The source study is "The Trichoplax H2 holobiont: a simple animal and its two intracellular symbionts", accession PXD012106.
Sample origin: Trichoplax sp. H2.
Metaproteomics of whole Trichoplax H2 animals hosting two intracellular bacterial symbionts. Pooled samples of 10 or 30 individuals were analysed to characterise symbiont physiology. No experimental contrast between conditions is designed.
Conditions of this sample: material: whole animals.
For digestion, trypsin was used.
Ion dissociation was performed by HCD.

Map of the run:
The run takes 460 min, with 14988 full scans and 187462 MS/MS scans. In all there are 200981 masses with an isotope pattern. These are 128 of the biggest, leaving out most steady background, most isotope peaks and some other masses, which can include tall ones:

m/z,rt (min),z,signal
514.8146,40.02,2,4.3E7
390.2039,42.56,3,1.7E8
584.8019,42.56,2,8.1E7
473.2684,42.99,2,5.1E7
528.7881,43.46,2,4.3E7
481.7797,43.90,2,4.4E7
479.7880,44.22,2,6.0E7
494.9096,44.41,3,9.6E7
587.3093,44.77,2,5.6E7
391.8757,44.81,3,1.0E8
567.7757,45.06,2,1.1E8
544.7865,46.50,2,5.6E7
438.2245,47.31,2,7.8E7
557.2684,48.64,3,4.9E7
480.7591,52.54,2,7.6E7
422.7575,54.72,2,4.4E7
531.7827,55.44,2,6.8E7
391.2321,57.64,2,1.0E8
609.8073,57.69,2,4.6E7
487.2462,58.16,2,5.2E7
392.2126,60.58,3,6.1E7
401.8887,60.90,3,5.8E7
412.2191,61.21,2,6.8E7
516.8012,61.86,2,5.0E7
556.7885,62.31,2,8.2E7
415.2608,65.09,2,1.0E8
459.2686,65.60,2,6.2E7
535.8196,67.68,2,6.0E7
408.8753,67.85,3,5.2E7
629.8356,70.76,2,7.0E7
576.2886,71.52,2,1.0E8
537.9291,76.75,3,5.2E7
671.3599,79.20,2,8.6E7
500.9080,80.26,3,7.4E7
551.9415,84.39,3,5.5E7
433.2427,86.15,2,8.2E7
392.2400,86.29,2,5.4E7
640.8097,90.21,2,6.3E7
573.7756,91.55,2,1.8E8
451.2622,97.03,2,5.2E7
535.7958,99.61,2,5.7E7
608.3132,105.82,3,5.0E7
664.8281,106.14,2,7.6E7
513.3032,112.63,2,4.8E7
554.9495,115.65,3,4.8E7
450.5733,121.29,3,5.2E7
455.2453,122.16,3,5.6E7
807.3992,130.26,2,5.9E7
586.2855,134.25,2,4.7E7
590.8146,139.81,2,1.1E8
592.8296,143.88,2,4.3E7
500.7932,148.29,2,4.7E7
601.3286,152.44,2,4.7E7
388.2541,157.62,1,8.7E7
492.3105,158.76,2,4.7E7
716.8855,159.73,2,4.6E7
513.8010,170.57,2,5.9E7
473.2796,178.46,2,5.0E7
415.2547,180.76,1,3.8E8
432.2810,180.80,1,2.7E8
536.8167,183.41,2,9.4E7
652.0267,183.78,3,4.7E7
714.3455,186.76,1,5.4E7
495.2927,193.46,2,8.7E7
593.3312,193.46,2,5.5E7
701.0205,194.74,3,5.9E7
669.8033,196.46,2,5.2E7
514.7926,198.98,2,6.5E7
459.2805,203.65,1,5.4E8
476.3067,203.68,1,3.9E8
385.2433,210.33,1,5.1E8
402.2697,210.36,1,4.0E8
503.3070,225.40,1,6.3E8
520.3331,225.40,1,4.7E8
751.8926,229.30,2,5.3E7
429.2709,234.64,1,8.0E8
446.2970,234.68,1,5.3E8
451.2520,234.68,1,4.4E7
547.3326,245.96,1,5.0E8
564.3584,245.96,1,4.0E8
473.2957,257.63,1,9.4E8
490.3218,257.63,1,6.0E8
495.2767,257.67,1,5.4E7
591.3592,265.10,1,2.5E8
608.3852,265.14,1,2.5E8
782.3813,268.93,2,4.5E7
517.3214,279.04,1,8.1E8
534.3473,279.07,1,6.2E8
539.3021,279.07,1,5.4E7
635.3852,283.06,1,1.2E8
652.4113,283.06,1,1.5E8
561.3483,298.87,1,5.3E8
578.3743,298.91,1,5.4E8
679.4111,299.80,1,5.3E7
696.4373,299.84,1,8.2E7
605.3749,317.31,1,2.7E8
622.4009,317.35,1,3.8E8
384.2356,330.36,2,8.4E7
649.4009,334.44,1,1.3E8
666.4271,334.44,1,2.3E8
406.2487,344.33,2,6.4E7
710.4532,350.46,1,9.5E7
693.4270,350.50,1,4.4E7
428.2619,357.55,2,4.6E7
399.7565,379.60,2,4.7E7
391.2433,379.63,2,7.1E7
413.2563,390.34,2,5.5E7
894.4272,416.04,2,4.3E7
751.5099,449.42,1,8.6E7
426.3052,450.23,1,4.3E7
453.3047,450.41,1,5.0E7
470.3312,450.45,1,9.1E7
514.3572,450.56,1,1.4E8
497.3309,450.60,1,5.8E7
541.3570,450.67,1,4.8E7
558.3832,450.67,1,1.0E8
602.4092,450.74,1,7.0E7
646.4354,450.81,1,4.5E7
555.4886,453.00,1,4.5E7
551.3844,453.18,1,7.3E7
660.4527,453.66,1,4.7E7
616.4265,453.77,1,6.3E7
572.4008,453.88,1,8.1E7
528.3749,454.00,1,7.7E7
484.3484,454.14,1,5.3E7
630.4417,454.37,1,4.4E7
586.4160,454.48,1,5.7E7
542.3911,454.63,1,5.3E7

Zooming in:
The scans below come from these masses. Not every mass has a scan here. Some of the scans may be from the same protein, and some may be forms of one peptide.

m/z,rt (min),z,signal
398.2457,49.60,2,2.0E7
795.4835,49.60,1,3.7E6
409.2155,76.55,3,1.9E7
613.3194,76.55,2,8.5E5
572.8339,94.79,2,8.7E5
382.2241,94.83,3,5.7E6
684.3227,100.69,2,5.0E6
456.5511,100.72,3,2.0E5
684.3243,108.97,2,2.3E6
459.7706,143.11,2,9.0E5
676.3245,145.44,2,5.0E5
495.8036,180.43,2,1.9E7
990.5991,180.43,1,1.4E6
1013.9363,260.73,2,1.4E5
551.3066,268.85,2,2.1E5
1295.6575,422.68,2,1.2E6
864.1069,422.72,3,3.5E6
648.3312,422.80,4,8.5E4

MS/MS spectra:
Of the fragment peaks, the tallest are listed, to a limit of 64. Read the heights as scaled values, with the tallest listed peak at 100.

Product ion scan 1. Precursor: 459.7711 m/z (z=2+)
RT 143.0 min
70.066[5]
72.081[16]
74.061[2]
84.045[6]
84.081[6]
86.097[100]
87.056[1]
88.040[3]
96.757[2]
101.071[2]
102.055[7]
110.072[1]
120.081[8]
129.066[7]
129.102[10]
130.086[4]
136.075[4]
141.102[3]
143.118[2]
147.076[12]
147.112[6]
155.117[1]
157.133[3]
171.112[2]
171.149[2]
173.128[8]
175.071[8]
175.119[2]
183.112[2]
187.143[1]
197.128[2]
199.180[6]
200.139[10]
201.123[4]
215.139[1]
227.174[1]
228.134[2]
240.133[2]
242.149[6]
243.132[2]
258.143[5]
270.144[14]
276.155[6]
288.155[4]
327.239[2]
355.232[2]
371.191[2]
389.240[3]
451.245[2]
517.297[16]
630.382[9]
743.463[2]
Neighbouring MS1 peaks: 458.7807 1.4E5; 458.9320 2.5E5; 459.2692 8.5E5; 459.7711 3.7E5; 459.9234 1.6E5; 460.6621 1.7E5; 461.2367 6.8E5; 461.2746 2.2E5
Peaks accounted for: 276.155 = y2 | 389.240 = y3 | 517.297 = y4 | 630.382 = y5 | 743.463 = y6 | 175.071 = b2 | 288.155 = b3 | 258.143 = y2-H2O | 270.144 = b3-H2O | 147.076 = a2 | 173.128 = internal-SL-CO | 183.112 = internal-SL-H2O | 199.180 = internal-LL-CO | 201.123 = internal-SL | 227.174 = internal-LL | 242.149 = internal-LQ | 355.232 = internal-LLQ | 84.045 = immonium E-H2O | 84.081 = immonium K-NH3 | 86.097 = immonium L/I | 101.071 = immonium Q | 102.055 = immonium E
Putative peptide: SSLLQIKE via the M+1 peak (80%)
Source protein: CARD domain-containing protein (TRIADDRAFT_57518, B3RZN5, Trichoplax adhaerens), if the peptide is right

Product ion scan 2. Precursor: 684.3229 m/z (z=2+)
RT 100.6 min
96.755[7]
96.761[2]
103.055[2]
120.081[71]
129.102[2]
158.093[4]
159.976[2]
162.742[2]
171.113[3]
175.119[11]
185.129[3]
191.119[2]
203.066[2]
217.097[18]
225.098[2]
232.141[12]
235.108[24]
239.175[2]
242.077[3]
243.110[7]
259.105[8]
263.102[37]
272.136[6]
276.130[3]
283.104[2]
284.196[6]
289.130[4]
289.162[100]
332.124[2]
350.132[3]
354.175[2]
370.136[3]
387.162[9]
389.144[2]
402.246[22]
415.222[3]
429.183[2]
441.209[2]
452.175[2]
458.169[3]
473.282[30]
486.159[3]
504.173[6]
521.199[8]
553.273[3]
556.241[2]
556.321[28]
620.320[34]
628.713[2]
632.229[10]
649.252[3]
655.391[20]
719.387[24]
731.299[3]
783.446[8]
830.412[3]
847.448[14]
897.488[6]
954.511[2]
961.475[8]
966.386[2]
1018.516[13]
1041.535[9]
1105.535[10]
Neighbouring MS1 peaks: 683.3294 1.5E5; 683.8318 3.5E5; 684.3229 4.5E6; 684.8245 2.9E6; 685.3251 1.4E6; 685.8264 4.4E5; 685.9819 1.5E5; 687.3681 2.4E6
Peaks accounted for: 175.119 = y1 | 232.141 = y2 | 289.162 = y3 | 402.246 = y4 | 473.282 = y5 | 620.320 = y6 | 719.387 = y7 | 847.448 = y8 | 961.475 = y9 | 1018.516 = y10 | 1105.535 = y11 | 553.273 = y11 2+ | 263.102 = b2 | 350.132 = b3 | 521.199 = b5 | 649.252 = b6 | 966.386 = b9 | 158.093 = y1-NH3 | 272.136 = y3-NH3 | 556.321 = y6-CH4SO | 655.391 = y7-CH4SO | 783.446 = y8-CH4SO | 830.412 = y8-NH3 | 897.488 = y9-CH4SO | 954.511 = y10-CH4SO | 332.124 = b3-H2O | 389.144 = b4-H2O | 504.173 = b5-NH3 | 632.229 = b6-NH3 | 731.299 = b7-NH3 | 235.108 = a2 | 171.113 = internal-IG | 185.129 = internal-AI | 203.066 = internal-DS | 243.110 = internal-NQ | 259.105 = internal-SGN | 387.162 = internal-SGNQ | 120.081 = immonium F
Putative peptide: FDSGNQVM(+15.99)AIGGR (99%)
Source protein: 40S ribosomal protein S4 (TRIADDRAFT_37748, B3RYD1, Trichoplax adhaerens)

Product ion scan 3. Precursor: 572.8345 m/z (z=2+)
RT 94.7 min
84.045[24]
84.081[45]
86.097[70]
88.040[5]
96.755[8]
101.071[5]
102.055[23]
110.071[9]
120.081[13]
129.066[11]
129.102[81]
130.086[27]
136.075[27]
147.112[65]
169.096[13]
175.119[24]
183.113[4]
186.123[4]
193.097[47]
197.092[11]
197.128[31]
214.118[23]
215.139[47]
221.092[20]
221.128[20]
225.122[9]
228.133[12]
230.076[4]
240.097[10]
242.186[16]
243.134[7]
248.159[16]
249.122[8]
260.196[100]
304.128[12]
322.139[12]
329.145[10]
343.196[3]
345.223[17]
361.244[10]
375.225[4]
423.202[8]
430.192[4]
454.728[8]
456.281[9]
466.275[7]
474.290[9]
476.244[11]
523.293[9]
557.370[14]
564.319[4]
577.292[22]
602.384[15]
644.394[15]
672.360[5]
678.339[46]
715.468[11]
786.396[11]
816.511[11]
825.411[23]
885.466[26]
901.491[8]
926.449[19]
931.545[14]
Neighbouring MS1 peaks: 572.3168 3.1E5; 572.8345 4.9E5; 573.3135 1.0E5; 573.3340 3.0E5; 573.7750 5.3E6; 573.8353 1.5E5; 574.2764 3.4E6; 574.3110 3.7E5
Peaks accounted for: 147.112 = y1 | 260.196 = y2 | 375.225 = y3 | 474.290 = y4 | 602.384 = y5 | 715.468 = y6 | 816.511 = y7 | 931.545 = y8 | 466.275 = y8 2+ | 523.293 = y9 2+ | 214.118 = b2 | 329.145 = b3 | 430.192 = b4 | 885.466 = b8 | 129.102 = y1-H2O | 130.086 = y1-NH3 | 242.186 = y2-H2O | 456.281 = y4-H2O | 197.092 = b2-NH3 | 186.123 = a2 | 564.319 = p-NH3 2+ | 343.196 = internal-KVD | 84.081 = immonium K-NH3 | 86.097 = immonium L/I | 88.040 = immonium D
Putative peptide: VNDTIKVDLK (99%)
Source protein: 40S ribosomal protein S4 (TRIADDRAFT_37748, B3RYD1, Trichoplax adhaerens)
Likely co-fragmented peptide: GYTFTTTAER, charge 2, m/z 573.77; its peaks: 175.119 = y1 | 221.092 = b2 | 322.139 = b3 | 476.244 = y4 | 577.292 = y5 | 678.339 = y6 | 825.411 = y7 | 926.449 = y8

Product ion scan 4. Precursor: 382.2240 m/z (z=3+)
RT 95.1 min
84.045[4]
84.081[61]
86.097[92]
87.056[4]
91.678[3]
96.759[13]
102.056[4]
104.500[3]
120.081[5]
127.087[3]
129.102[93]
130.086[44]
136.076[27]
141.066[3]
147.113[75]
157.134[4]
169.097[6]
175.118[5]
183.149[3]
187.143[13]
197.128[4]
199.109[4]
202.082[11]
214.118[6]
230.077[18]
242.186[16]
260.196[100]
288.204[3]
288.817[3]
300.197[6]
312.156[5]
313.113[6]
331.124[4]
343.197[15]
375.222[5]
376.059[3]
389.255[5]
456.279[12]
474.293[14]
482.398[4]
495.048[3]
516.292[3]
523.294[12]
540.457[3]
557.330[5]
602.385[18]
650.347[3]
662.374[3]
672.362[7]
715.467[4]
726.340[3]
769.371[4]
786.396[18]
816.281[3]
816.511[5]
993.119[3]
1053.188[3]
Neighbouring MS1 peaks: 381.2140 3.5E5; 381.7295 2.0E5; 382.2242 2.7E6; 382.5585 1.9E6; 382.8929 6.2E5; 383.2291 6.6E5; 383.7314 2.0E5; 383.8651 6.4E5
Same neutral mass as scan 3, at another charge and at about the same time. Shared peaks include that scan's y1, y2, y3, y4, y5, y6, y7 and y9 2+.
Peaks accounted for: 147.113 = y1 | 260.196 = y2 | 375.222 = y3 | 474.293 = y4 | 602.385 = y5 | 715.467 = y6 | 816.511 = y7 | 523.294 = y9 2+ | 214.118 = b2 | 129.102 = y1-H2O | 130.086 = y1-NH3 | 242.186 = y2-H2O | 456.279 = y4-H2O | 202.082 = internal-ND-CO | 230.077 = internal-ND | 313.113 = internal-NDT-H2O | 331.124 = internal-NDT | 343.197 = internal-KVD | 84.081 = immonium K-NH3 | 86.097 = immonium L/I | 87.056 = immonium N
Putative peptide: VNDTIKVDLK (99%)
Source protein: 40S ribosomal protein S4 (TRIADDRAFT_37748, B3RYD1, Trichoplax adhaerens)

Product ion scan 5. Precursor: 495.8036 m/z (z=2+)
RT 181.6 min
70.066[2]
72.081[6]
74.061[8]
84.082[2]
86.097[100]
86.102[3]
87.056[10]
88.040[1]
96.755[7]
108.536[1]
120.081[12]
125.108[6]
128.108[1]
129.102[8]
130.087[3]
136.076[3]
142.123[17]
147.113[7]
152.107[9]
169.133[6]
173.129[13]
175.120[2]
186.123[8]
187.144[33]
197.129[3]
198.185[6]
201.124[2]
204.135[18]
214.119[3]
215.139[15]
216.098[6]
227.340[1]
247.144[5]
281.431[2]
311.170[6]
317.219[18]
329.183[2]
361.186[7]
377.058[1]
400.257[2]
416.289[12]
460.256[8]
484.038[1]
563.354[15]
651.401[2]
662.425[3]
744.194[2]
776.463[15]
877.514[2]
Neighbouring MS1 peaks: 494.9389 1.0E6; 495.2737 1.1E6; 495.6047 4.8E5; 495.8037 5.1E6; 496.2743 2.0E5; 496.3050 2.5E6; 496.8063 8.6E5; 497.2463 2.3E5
Peaks accounted for: 147.113 = y1 | 204.135 = y2 | 317.219 = y3 | 416.289 = y4 | 563.354 = y5 | 662.425 = y6 | 776.463 = y7 | 877.514 = y8 | 215.139 = b2 | 329.183 = b3 | 129.102 = y1-H2O | 130.087 = y1-NH3 | 186.123 = y2-H2O | 197.129 = b2-H2O | 311.170 = b3-H2O | 187.144 = a2 | 214.119 = internal-NV | 216.098 = internal-TN | 247.144 = internal-VF | 361.186 = internal-NVF | 460.256 = internal-NVFV | 72.081 = immonium V | 74.061 = immonium T | 84.082 = immonium K-NH3 | 86.097 = immonium L/I | 87.056 = immonium N | 120.081 = immonium F
Putative peptide: LTNVFVIGK (99%)
Source protein: 40S ribosomal protein S4 (TRIADDRAFT_37748, B3RYD1, Trichoplax adhaerens)

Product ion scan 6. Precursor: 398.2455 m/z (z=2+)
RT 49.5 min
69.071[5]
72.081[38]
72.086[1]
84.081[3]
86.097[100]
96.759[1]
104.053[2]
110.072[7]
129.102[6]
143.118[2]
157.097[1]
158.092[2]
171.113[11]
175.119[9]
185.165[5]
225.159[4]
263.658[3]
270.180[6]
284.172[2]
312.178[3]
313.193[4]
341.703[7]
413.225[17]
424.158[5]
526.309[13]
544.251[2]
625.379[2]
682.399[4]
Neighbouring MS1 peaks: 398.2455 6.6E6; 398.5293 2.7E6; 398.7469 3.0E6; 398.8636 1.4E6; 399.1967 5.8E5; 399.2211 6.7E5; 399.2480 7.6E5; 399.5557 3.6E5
Peaks accounted for: 175.119 = y1 | 312.178 = y2 | 413.225 = y3 | 526.309 = y4 | 263.658 = y4 2+ | 625.379 = y5 | 313.193 = y5 2+ | 682.399 = y6 | 341.703 = y6 2+ | 171.113 = b2 | 270.180 = b3 | 158.092 = y1-NH3 | 143.118 = a2 | 129.102 = internal-GV-CO | 157.097 = internal-GV | 72.081 = immonium V | 86.097 = immonium L/I | 110.072 = immonium H
Putative peptide: IGVITHR (99%)
Source protein: 40S ribosomal protein S4 (TRIADDRAFT_37748, B3RYD1, Trichoplax adhaerens)

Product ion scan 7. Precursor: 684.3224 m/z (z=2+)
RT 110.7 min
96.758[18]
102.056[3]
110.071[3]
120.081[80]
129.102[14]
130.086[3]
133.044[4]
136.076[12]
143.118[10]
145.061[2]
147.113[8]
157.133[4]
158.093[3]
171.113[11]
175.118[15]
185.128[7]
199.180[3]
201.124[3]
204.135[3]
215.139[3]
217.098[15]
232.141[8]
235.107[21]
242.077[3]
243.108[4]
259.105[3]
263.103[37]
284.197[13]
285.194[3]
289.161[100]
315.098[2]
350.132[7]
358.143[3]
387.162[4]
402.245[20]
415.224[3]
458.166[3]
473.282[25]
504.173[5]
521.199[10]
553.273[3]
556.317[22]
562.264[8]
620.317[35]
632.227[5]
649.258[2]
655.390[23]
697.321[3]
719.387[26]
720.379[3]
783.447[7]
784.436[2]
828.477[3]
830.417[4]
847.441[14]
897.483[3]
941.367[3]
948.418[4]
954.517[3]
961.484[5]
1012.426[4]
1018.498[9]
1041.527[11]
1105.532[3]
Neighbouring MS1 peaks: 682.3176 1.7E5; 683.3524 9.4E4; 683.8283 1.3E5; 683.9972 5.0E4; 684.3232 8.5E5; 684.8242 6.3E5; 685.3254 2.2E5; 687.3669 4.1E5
The same precursor as scan 2, but 10 min later. Shared peaks include scan 2's y5, y6, y7, y8, y9, y10, y11 and y11 2+.
Peaks accounted for: 175.118 = y1 | 232.141 = y2 | 289.161 = y3 | 402.245 = y4 | 473.282 = y5 | 620.317 = y6 | 719.387 = y7 | 847.441 = y8 | 961.484 = y9 | 1018.498 = y10 | 1105.532 = y11 | 553.273 = y11 2+ | 263.103 = b2 | 350.132 = b3 | 521.199 = b5 | 649.258 = b6 | 158.093 = y1-NH3 | 556.317 = y6-CH4SO | 655.390 = y7-CH4SO | 783.447 = y8-CH4SO | 830.417 = y8-NH3 | 897.483 = y9-CH4SO | 504.173 = b5-NH3 | 632.227 = b6-NH3 | 235.107 = a2 | 143.118 = internal-IG-CO | 145.061 = internal-SG | 157.133 = internal-AI-CO | 171.113 = internal-IG | 185.128 = internal-AI | 243.108 = internal-NQ | 259.105 = internal-SGN | 387.162 = internal-SGNQ | 120.081 = immonium F
Putative peptide: FDSGNQVM(+15.99)AIGGR (99%)
Source protein: 40S ribosomal protein S4 (TRIADDRAFT_37748, B3RYD1, Trichoplax adhaerens)

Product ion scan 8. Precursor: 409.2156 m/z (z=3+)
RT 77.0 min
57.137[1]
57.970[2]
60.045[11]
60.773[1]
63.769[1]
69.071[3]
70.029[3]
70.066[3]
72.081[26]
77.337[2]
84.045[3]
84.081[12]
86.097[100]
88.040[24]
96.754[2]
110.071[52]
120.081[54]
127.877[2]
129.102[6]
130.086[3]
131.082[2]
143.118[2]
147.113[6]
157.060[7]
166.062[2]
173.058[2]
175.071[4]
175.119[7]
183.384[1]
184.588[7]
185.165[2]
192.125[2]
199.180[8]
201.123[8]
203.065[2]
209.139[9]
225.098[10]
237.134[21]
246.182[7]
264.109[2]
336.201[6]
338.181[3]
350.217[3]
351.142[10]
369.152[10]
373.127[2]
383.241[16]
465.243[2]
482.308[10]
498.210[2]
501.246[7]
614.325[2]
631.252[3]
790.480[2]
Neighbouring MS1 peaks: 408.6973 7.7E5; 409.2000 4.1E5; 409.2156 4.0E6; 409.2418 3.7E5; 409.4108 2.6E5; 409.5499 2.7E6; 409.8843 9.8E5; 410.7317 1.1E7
Peaks accounted for: 147.113 = y1 | 246.182 = y2 | 383.241 = y3 | 192.125 = y3 2+ | 482.308 = y4 | 225.098 = b2 | 369.152 = b4 | 631.252 = b6 | 129.102 = y1-H2O | 130.086 = y1-NH3 | 264.109 = b3-H2O | 351.142 = b4-H2O | 498.210 = b5-H2O | 209.139 = internal-VH-CO | 237.134 = internal-VH | 336.201 = internal-VHV | 350.217 = internal-IVH | 465.243 = internal-DIVH | 60.045 = immonium S | 72.081 = immonium V | 84.081 = immonium K-NH3 | 86.097 = immonium L/I | 88.040 = immonium D | 110.071 = immonium H | 120.081 = immonium F
Putative peptide: HSGSFDIVHVK (99%)
Source protein: 40S ribosomal protein S4 (TRIADDRAFT_37748, B3RYD1, Trichoplax adhaerens)

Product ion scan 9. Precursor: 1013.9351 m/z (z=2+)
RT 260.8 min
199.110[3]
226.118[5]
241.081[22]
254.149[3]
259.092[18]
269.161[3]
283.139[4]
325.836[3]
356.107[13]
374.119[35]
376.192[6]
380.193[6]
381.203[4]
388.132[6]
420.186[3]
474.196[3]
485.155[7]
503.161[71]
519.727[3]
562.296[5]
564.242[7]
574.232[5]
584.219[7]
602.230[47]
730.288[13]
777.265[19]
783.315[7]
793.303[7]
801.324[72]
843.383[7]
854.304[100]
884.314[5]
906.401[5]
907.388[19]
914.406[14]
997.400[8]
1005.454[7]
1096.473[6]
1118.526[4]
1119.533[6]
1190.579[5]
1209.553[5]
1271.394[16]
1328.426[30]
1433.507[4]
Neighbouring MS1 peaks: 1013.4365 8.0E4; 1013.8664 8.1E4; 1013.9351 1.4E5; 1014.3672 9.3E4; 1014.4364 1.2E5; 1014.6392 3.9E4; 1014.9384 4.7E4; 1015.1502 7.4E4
Peaks accounted for: none made
Putative peptide: no reliable match

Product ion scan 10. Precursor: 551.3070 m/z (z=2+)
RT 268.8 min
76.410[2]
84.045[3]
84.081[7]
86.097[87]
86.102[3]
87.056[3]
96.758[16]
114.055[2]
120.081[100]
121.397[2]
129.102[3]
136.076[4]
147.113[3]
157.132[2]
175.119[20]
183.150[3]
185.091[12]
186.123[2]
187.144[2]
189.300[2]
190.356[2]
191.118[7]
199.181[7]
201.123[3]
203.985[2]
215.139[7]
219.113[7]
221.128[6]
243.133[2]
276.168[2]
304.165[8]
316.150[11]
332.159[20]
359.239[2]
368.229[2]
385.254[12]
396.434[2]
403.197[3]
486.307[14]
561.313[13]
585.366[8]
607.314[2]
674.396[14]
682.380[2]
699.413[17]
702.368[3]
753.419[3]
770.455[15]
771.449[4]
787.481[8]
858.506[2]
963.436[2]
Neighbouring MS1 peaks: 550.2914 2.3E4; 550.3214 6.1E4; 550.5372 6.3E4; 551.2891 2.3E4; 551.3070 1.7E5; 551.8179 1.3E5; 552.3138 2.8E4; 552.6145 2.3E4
Peaks accounted for: 175.119 = y1 | 385.254 = y3 | 486.307 = y4 | 585.366 = y5 | 699.413 = y6 | 770.455 = y7 | 114.055 = b1 | 185.091 = b2 | 332.159 = b3 | 403.197 = b4 | 368.229 = y3-NH3 | 682.380 = y6-NH3 | 753.419 = y7-NH3 | 304.165 = a3 | 191.118 = internal-AF-CO | 201.123 = internal-VT | 219.113 = internal-AF | 86.097 = immonium L/I | 87.056 = immonium N | 120.081 = immonium F
Putative peptide: (+42.01)-AAFANVTPLR (99%)
Source protein: Uncharacterized protein (TRIADDRAFT_58329, B3S1L2, Trichoplax adhaerens)
Likely co-fragmented peptide: SDILLWVTR, charge 2, m/z 551.82; its peaks: 276.168 = y2 | 316.150 = b3 | 561.313 = y4 | 674.396 = y5 | 787.481 = y6

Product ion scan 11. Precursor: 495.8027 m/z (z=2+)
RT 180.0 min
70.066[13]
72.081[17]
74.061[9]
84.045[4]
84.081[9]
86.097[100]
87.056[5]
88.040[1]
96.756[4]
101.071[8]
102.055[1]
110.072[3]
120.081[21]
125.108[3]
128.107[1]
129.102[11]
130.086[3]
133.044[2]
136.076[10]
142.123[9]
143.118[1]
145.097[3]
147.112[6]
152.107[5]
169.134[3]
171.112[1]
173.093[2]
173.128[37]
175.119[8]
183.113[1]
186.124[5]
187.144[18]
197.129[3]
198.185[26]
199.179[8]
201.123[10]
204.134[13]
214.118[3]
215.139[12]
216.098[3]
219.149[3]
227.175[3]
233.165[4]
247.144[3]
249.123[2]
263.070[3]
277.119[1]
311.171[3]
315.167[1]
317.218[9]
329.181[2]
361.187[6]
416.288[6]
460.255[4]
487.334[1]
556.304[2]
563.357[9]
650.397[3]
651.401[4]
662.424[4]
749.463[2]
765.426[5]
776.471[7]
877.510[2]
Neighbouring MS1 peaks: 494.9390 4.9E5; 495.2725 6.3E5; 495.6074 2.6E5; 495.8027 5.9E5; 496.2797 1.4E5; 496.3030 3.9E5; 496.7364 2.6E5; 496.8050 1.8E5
The same precursor as scan 5, but 2 min earlier. The peaks in common include scan 5's y1, y2, y3, y4, y5, y6, y7 and y8.
Peaks accounted for: 147.112 = y1 | 204.134 = y2 | 317.218 = y3 | 416.288 = y4 | 563.357 = y5 | 662.424 = y6 | 776.471 = y7 | 877.510 = y8 | 215.139 = b2 | 329.181 = b3 | 129.102 = y1-H2O | 130.086 = y1-NH3 | 186.124 = y2-H2O | 197.129 = b2-H2O | 311.171 = b3-H2O | 187.144 = a2 | 143.118 = internal-IG-CO | 171.112 = internal-IG | 214.118 = internal-NV | 216.098 = internal-TN | 219.149 = internal-VF-CO | 247.144 = internal-VF | 315.167 = internal-TNV | 361.187 = internal-NVF | 460.255 = internal-NVFV | 72.081 = immonium V | 74.061 = immonium T | 84.081 = immonium K-NH3 | 86.097 = immonium L/I | 87.056 = immonium N | 120.081 = immonium F
Putative peptide: LTNVFVIGK (99%)
Source protein: 40S ribosomal protein S4 (TRIADDRAFT_37748, B3RYD1, Trichoplax adhaerens)

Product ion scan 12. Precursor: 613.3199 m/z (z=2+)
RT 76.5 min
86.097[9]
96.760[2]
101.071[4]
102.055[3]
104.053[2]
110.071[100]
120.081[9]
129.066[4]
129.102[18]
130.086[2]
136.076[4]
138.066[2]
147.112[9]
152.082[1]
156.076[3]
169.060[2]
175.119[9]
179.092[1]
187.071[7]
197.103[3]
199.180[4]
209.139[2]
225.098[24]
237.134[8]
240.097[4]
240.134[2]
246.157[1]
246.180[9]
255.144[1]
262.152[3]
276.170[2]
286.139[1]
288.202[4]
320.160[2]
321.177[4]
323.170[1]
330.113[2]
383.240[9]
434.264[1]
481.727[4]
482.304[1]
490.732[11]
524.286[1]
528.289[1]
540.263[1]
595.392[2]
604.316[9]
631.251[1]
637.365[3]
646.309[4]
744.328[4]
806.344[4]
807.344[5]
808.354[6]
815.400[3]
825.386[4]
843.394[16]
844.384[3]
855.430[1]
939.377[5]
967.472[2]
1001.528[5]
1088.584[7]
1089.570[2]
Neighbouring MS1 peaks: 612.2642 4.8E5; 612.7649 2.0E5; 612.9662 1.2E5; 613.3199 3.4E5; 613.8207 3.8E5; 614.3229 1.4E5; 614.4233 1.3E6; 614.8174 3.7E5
Same neutral mass as scan 8, in a different charge state. Shared peaks include scan 8's b2, b6, y1, y2, y3 and y4.
Peaks accounted for: 147.112 = y1 | 246.180 = y2 | 383.240 = y3 | 482.304 = y4 | 595.392 = y5 | 1001.528 = y9 | 1088.584 = y10 | 225.098 = b2 | 631.251 = b6 | 744.328 = b7 | 843.394 = b8 | 490.732 = b9 2+ | 540.263 = b10 2+ | 129.102 = y1-H2O | 130.086 = y1-NH3 | 825.386 = b8-H2O | 481.727 = b9-H2O 2+ | 197.103 = a2 | 815.400 = a8 | 604.316 = p-H2O 2+ | 209.139 = internal-VH-CO | 237.134 = internal-VH | 86.097 = immonium L/I | 110.071 = immonium H | 120.081 = immonium F
Putative peptide: HSGSFDIVHVK (99%)
Source protein: 40S ribosomal protein S4 (TRIADDRAFT_37748, B3RYD1, Trichoplax adhaerens)

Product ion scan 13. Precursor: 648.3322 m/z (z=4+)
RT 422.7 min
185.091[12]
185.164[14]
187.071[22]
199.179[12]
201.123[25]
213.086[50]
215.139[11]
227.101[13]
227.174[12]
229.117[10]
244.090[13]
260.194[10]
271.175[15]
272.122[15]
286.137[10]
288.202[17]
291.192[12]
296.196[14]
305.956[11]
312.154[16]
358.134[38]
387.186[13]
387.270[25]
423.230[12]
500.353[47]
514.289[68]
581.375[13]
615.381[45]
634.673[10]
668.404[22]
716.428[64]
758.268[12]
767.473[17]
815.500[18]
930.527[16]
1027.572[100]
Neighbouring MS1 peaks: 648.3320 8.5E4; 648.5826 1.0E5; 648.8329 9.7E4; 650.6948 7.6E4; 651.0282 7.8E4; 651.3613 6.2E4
Peaks accounted for: 288.202 = y2 | 387.270 = y3 | 500.353 = y4 | 615.381 = y5 | 716.428 = y6 | 815.500 = y7 | 930.527 = y8 | 1027.572 = y9 | 514.289 = y9 2+ | 187.071 = b2 | 244.090 = b3 | 358.134 = b4 | 271.175 = y2-NH3 | 185.091 = internal-PD-CO | 201.123 = internal-SI | 213.086 = internal-PD | 215.139 = internal-LT | 227.101 = internal-PE | 229.117 = internal-DL | 272.122 = internal-VGD | 286.137 = internal-GDL | 312.154 = internal-PDV | 387.186 = internal-GDLT
Putative peptide: DAGNPEFSIFVGDLTPDVTDLVLR (90%)
Source protein: tRNA selenocysteine-associated protein 1 (TRIADDRAFT_57967, B3S287, Trichoplax adhaerens)

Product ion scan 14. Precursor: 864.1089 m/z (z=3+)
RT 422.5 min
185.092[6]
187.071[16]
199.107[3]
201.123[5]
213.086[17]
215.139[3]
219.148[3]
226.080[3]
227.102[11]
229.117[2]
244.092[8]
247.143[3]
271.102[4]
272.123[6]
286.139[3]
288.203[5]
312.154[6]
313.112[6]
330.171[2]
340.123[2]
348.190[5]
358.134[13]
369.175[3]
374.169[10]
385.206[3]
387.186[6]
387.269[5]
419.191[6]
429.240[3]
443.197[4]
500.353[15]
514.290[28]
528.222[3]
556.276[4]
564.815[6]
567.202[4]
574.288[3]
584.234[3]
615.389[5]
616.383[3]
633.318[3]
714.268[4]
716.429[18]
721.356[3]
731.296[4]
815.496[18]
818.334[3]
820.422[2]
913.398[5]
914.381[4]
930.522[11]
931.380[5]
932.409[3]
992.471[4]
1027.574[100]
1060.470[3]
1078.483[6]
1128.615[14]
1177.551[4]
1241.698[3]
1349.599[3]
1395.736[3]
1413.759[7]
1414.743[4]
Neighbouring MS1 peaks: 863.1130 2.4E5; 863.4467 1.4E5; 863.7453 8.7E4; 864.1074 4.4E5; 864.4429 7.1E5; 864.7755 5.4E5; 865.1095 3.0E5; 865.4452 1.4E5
The same neutral mass as scan 13, at another charge and at about the same time. Shared peaks include that scan's y3, y4, y5, y6, y7, y8, y9 and y9 2+.
Peaks accounted for: 288.203 = y2 | 387.269 = y3 | 500.353 = y4 | 615.389 = y5 | 716.429 = y6 | 815.496 = y7 | 930.522 = y8 | 1027.574 = y9 | 514.290 = y9 2+ | 1128.615 = y10 | 564.815 = y10 2+ | 1241.698 = y11 | 1413.759 = y13 | 187.071 = b2 | 244.092 = b3 | 358.134 = b4 | 584.234 = b6 | 731.296 = b7 | 818.334 = b8 | 1078.483 = b10 | 1177.551 = b11 | 1349.599 = b13 | 1395.736 = y13-H2O | 226.080 = b3-H2O | 340.123 = b4-H2O | 567.202 = b6-NH3 | 714.268 = b7-NH3 | 913.398 = b9-H2O | 914.381 = b9-NH3 | 1060.470 = b10-H2O | 185.092 = internal-PD-CO | 199.107 = internal-TP | 201.123 = internal-SI | 213.086 = internal-PD | 215.139 = internal-LT | 219.148 = internal-FV-CO | 227.102 = internal-PE | 229.117 = internal-DL | 247.143 = internal-FV | 272.123 = internal-VGD | 286.139 = internal-GDL | 312.154 = internal-PDV | 348.190 = internal-FSI | 374.169 = internal-PEF | 385.206 = internal-VGDL | 387.186 = internal-GDLT | 419.191 = internal-FVGD | 574.288 = internal-PEFSI | 721.356 = internal-PEFSIF
Putative peptide: DAGNPEFSIFVGDLTPDVTDLVLR (99%)
Source protein: tRNA selenocysteine-associated protein 1 (TRIADDRAFT_57967, B3S287, Trichoplax adhaerens)

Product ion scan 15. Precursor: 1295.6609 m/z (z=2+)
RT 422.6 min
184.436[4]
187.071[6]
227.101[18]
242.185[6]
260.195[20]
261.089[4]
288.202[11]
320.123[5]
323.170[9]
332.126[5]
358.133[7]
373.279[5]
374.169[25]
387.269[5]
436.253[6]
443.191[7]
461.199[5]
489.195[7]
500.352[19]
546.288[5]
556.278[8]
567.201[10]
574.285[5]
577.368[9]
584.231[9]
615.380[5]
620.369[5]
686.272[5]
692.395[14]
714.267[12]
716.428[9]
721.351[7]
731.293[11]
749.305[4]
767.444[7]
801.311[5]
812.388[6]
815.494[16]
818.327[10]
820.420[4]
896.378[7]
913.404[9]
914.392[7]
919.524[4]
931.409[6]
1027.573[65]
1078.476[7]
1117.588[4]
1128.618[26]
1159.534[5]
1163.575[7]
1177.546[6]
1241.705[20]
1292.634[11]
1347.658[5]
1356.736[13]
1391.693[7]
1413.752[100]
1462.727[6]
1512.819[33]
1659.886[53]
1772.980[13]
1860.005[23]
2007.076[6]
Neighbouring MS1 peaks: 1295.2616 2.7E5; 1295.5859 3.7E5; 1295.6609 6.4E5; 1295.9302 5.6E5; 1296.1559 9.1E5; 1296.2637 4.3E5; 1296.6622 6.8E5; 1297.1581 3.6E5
Same neutral mass as scan 14, in a different charge state and at about the same time. The peaks in common include scan 14's y4, y5, y6, y7, y9, y10, y11 and y13.
Peaks accounted for: 288.202 = y2 | 387.269 = y3 | 500.352 = y4 | 615.380 = y5 | 716.428 = y6 | 815.494 = y7 | 1027.573 = y9 | 1128.618 = y10 | 1241.705 = y11 | 1356.736 = y12 | 1413.752 = y13 | 1512.819 = y14 | 1659.886 = y15 | 1772.980 = y16 | 1860.005 = y17 | 2007.076 = y18 | 187.071 = b2 | 358.133 = b4 | 584.231 = b6 | 731.293 = b7 | 818.327 = b8 | 931.409 = b9 | 1078.476 = b10 | 1177.546 = b11 | 567.201 = b6-NH3 | 714.267 = b7-NH3 | 913.404 = b9-H2O | 914.392 = b9-NH3 | 1159.534 = b11-H2O | 227.101 = internal-PE | 374.169 = internal-PEF | 461.199 = internal-PEFS | 574.285 = internal-PEFSI | 721.351 = internal-PEFSIF
Putative peptide: DAGNPEFSIFVGDLTPDVTDLVLR (99%)
Source protein: tRNA selenocysteine-associated protein 1 (TRIADDRAFT_57967, B3S287, Trichoplax adhaerens)

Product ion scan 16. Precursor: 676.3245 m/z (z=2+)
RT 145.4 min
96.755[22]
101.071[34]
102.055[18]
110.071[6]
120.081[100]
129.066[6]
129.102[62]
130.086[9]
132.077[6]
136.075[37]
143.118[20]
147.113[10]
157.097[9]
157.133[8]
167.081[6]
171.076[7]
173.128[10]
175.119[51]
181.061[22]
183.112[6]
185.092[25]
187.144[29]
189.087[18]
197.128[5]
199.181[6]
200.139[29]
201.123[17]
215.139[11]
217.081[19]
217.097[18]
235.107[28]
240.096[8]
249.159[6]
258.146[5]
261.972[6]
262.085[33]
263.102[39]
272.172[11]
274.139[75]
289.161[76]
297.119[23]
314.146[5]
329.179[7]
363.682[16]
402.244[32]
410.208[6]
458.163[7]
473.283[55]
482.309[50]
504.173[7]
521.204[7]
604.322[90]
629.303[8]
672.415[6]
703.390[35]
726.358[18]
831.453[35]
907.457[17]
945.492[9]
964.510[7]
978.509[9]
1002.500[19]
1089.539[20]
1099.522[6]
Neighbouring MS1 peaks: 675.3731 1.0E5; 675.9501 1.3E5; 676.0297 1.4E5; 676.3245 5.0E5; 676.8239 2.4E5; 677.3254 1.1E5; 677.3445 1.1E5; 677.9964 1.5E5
Relative to scan 7, the neutral mass is about 16.00 Da lighter. The peaks in common include scan 7's b2, b5, y1, y3, y4 and y5. Shifted by that mass: that scan's y6 to 604.322, y7 to 703.390, y8 to 831.453, y9 to 945.492, y11 to 1089.539.
Peaks accounted for: 175.119 = y1 | 289.161 = y3 | 402.244 = y4 | 473.283 = y5 | 604.322 = y6 | 703.390 = y7 | 831.453 = y8 | 945.492 = y9 | 1089.539 = y11 | 263.102 = b2 | 521.204 = b5 | 504.173 = b5-NH3 | 235.107 = a2 | 101.071 = immonium Q | 120.081 = immonium F
Putative peptide: FDSGNQVMAIGGR (99%)
Source protein: 40S ribosomal protein S4 (TRIADDRAFT_37748, B3RYD1, Trichoplax adhaerens)

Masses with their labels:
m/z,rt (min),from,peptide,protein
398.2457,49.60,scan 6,IGVITHR,40S ribosomal protein S4 (B3RYD1)
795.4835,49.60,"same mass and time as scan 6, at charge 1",IGVITHR,40S ribosomal protein S4 (B3RYD1)
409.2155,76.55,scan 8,HSGSFDIVHVK,40S ribosomal protein S4 (B3RYD1)
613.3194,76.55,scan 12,HSGSFDIVHVK,40S ribosomal protein S4 (B3RYD1)
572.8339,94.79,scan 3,VNDTIKVDLK,40S ribosomal protein S4 (B3RYD1)
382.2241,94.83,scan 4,VNDTIKVDLK,40S ribosomal protein S4 (B3RYD1)
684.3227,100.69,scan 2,FDSGNQVM(+15.99)AIGGR,40S ribosomal protein S4 (B3RYD1)
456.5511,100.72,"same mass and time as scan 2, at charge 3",FDSGNQVM(+15.99)AIGGR,40S ribosomal protein S4 (B3RYD1)
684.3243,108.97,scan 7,FDSGNQVM(+15.99)AIGGR,40S ribosomal protein S4 (B3RYD1)
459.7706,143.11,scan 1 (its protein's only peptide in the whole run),SSLLQIKE via the M+1 peak (uncertain),"CARD domain-containing protein (B3RZN5), if the peptide is right (rests on one peptide)"
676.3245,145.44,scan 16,FDSGNQVMAIGGR,40S ribosomal protein S4 (B3RYD1)
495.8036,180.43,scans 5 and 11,LTNVFVIGK,40S ribosomal protein S4 (B3RYD1)
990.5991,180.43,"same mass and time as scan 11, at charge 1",LTNVFVIGK,40S ribosomal protein S4 (B3RYD1)
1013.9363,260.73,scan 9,not assigned,-
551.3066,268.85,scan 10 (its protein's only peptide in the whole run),(+42.01)-AAFANVTPLR,Uncharacterized protein (B3S1L2) (rests on one peptide)
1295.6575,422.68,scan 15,DAGNPEFSIFVGDLTPDVTDLVLR,tRNA selenocysteine-associated protein 1 (B3S287)
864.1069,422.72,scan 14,DAGNPEFSIFVGDLTPDVTDLVLR,tRNA selenocysteine-associated protein 1 (B3S287)
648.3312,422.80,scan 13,DAGNPEFSIFVGDLTPDVTDLVLR,tRNA selenocysteine-associated protein 1 (B3S287)

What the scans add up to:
- Scans 2, 3, 4, 5, 6, 7, 8, 11, 12 and 16: 5 peptides of 40S ribosomal protein S4 (TRIADDRAFT_37748, B3RYD1, Trichoplax adhaerens). These scans cover residues 156-165, 175-187, 192-198, 201-211 and 222-230 of its 263 residues.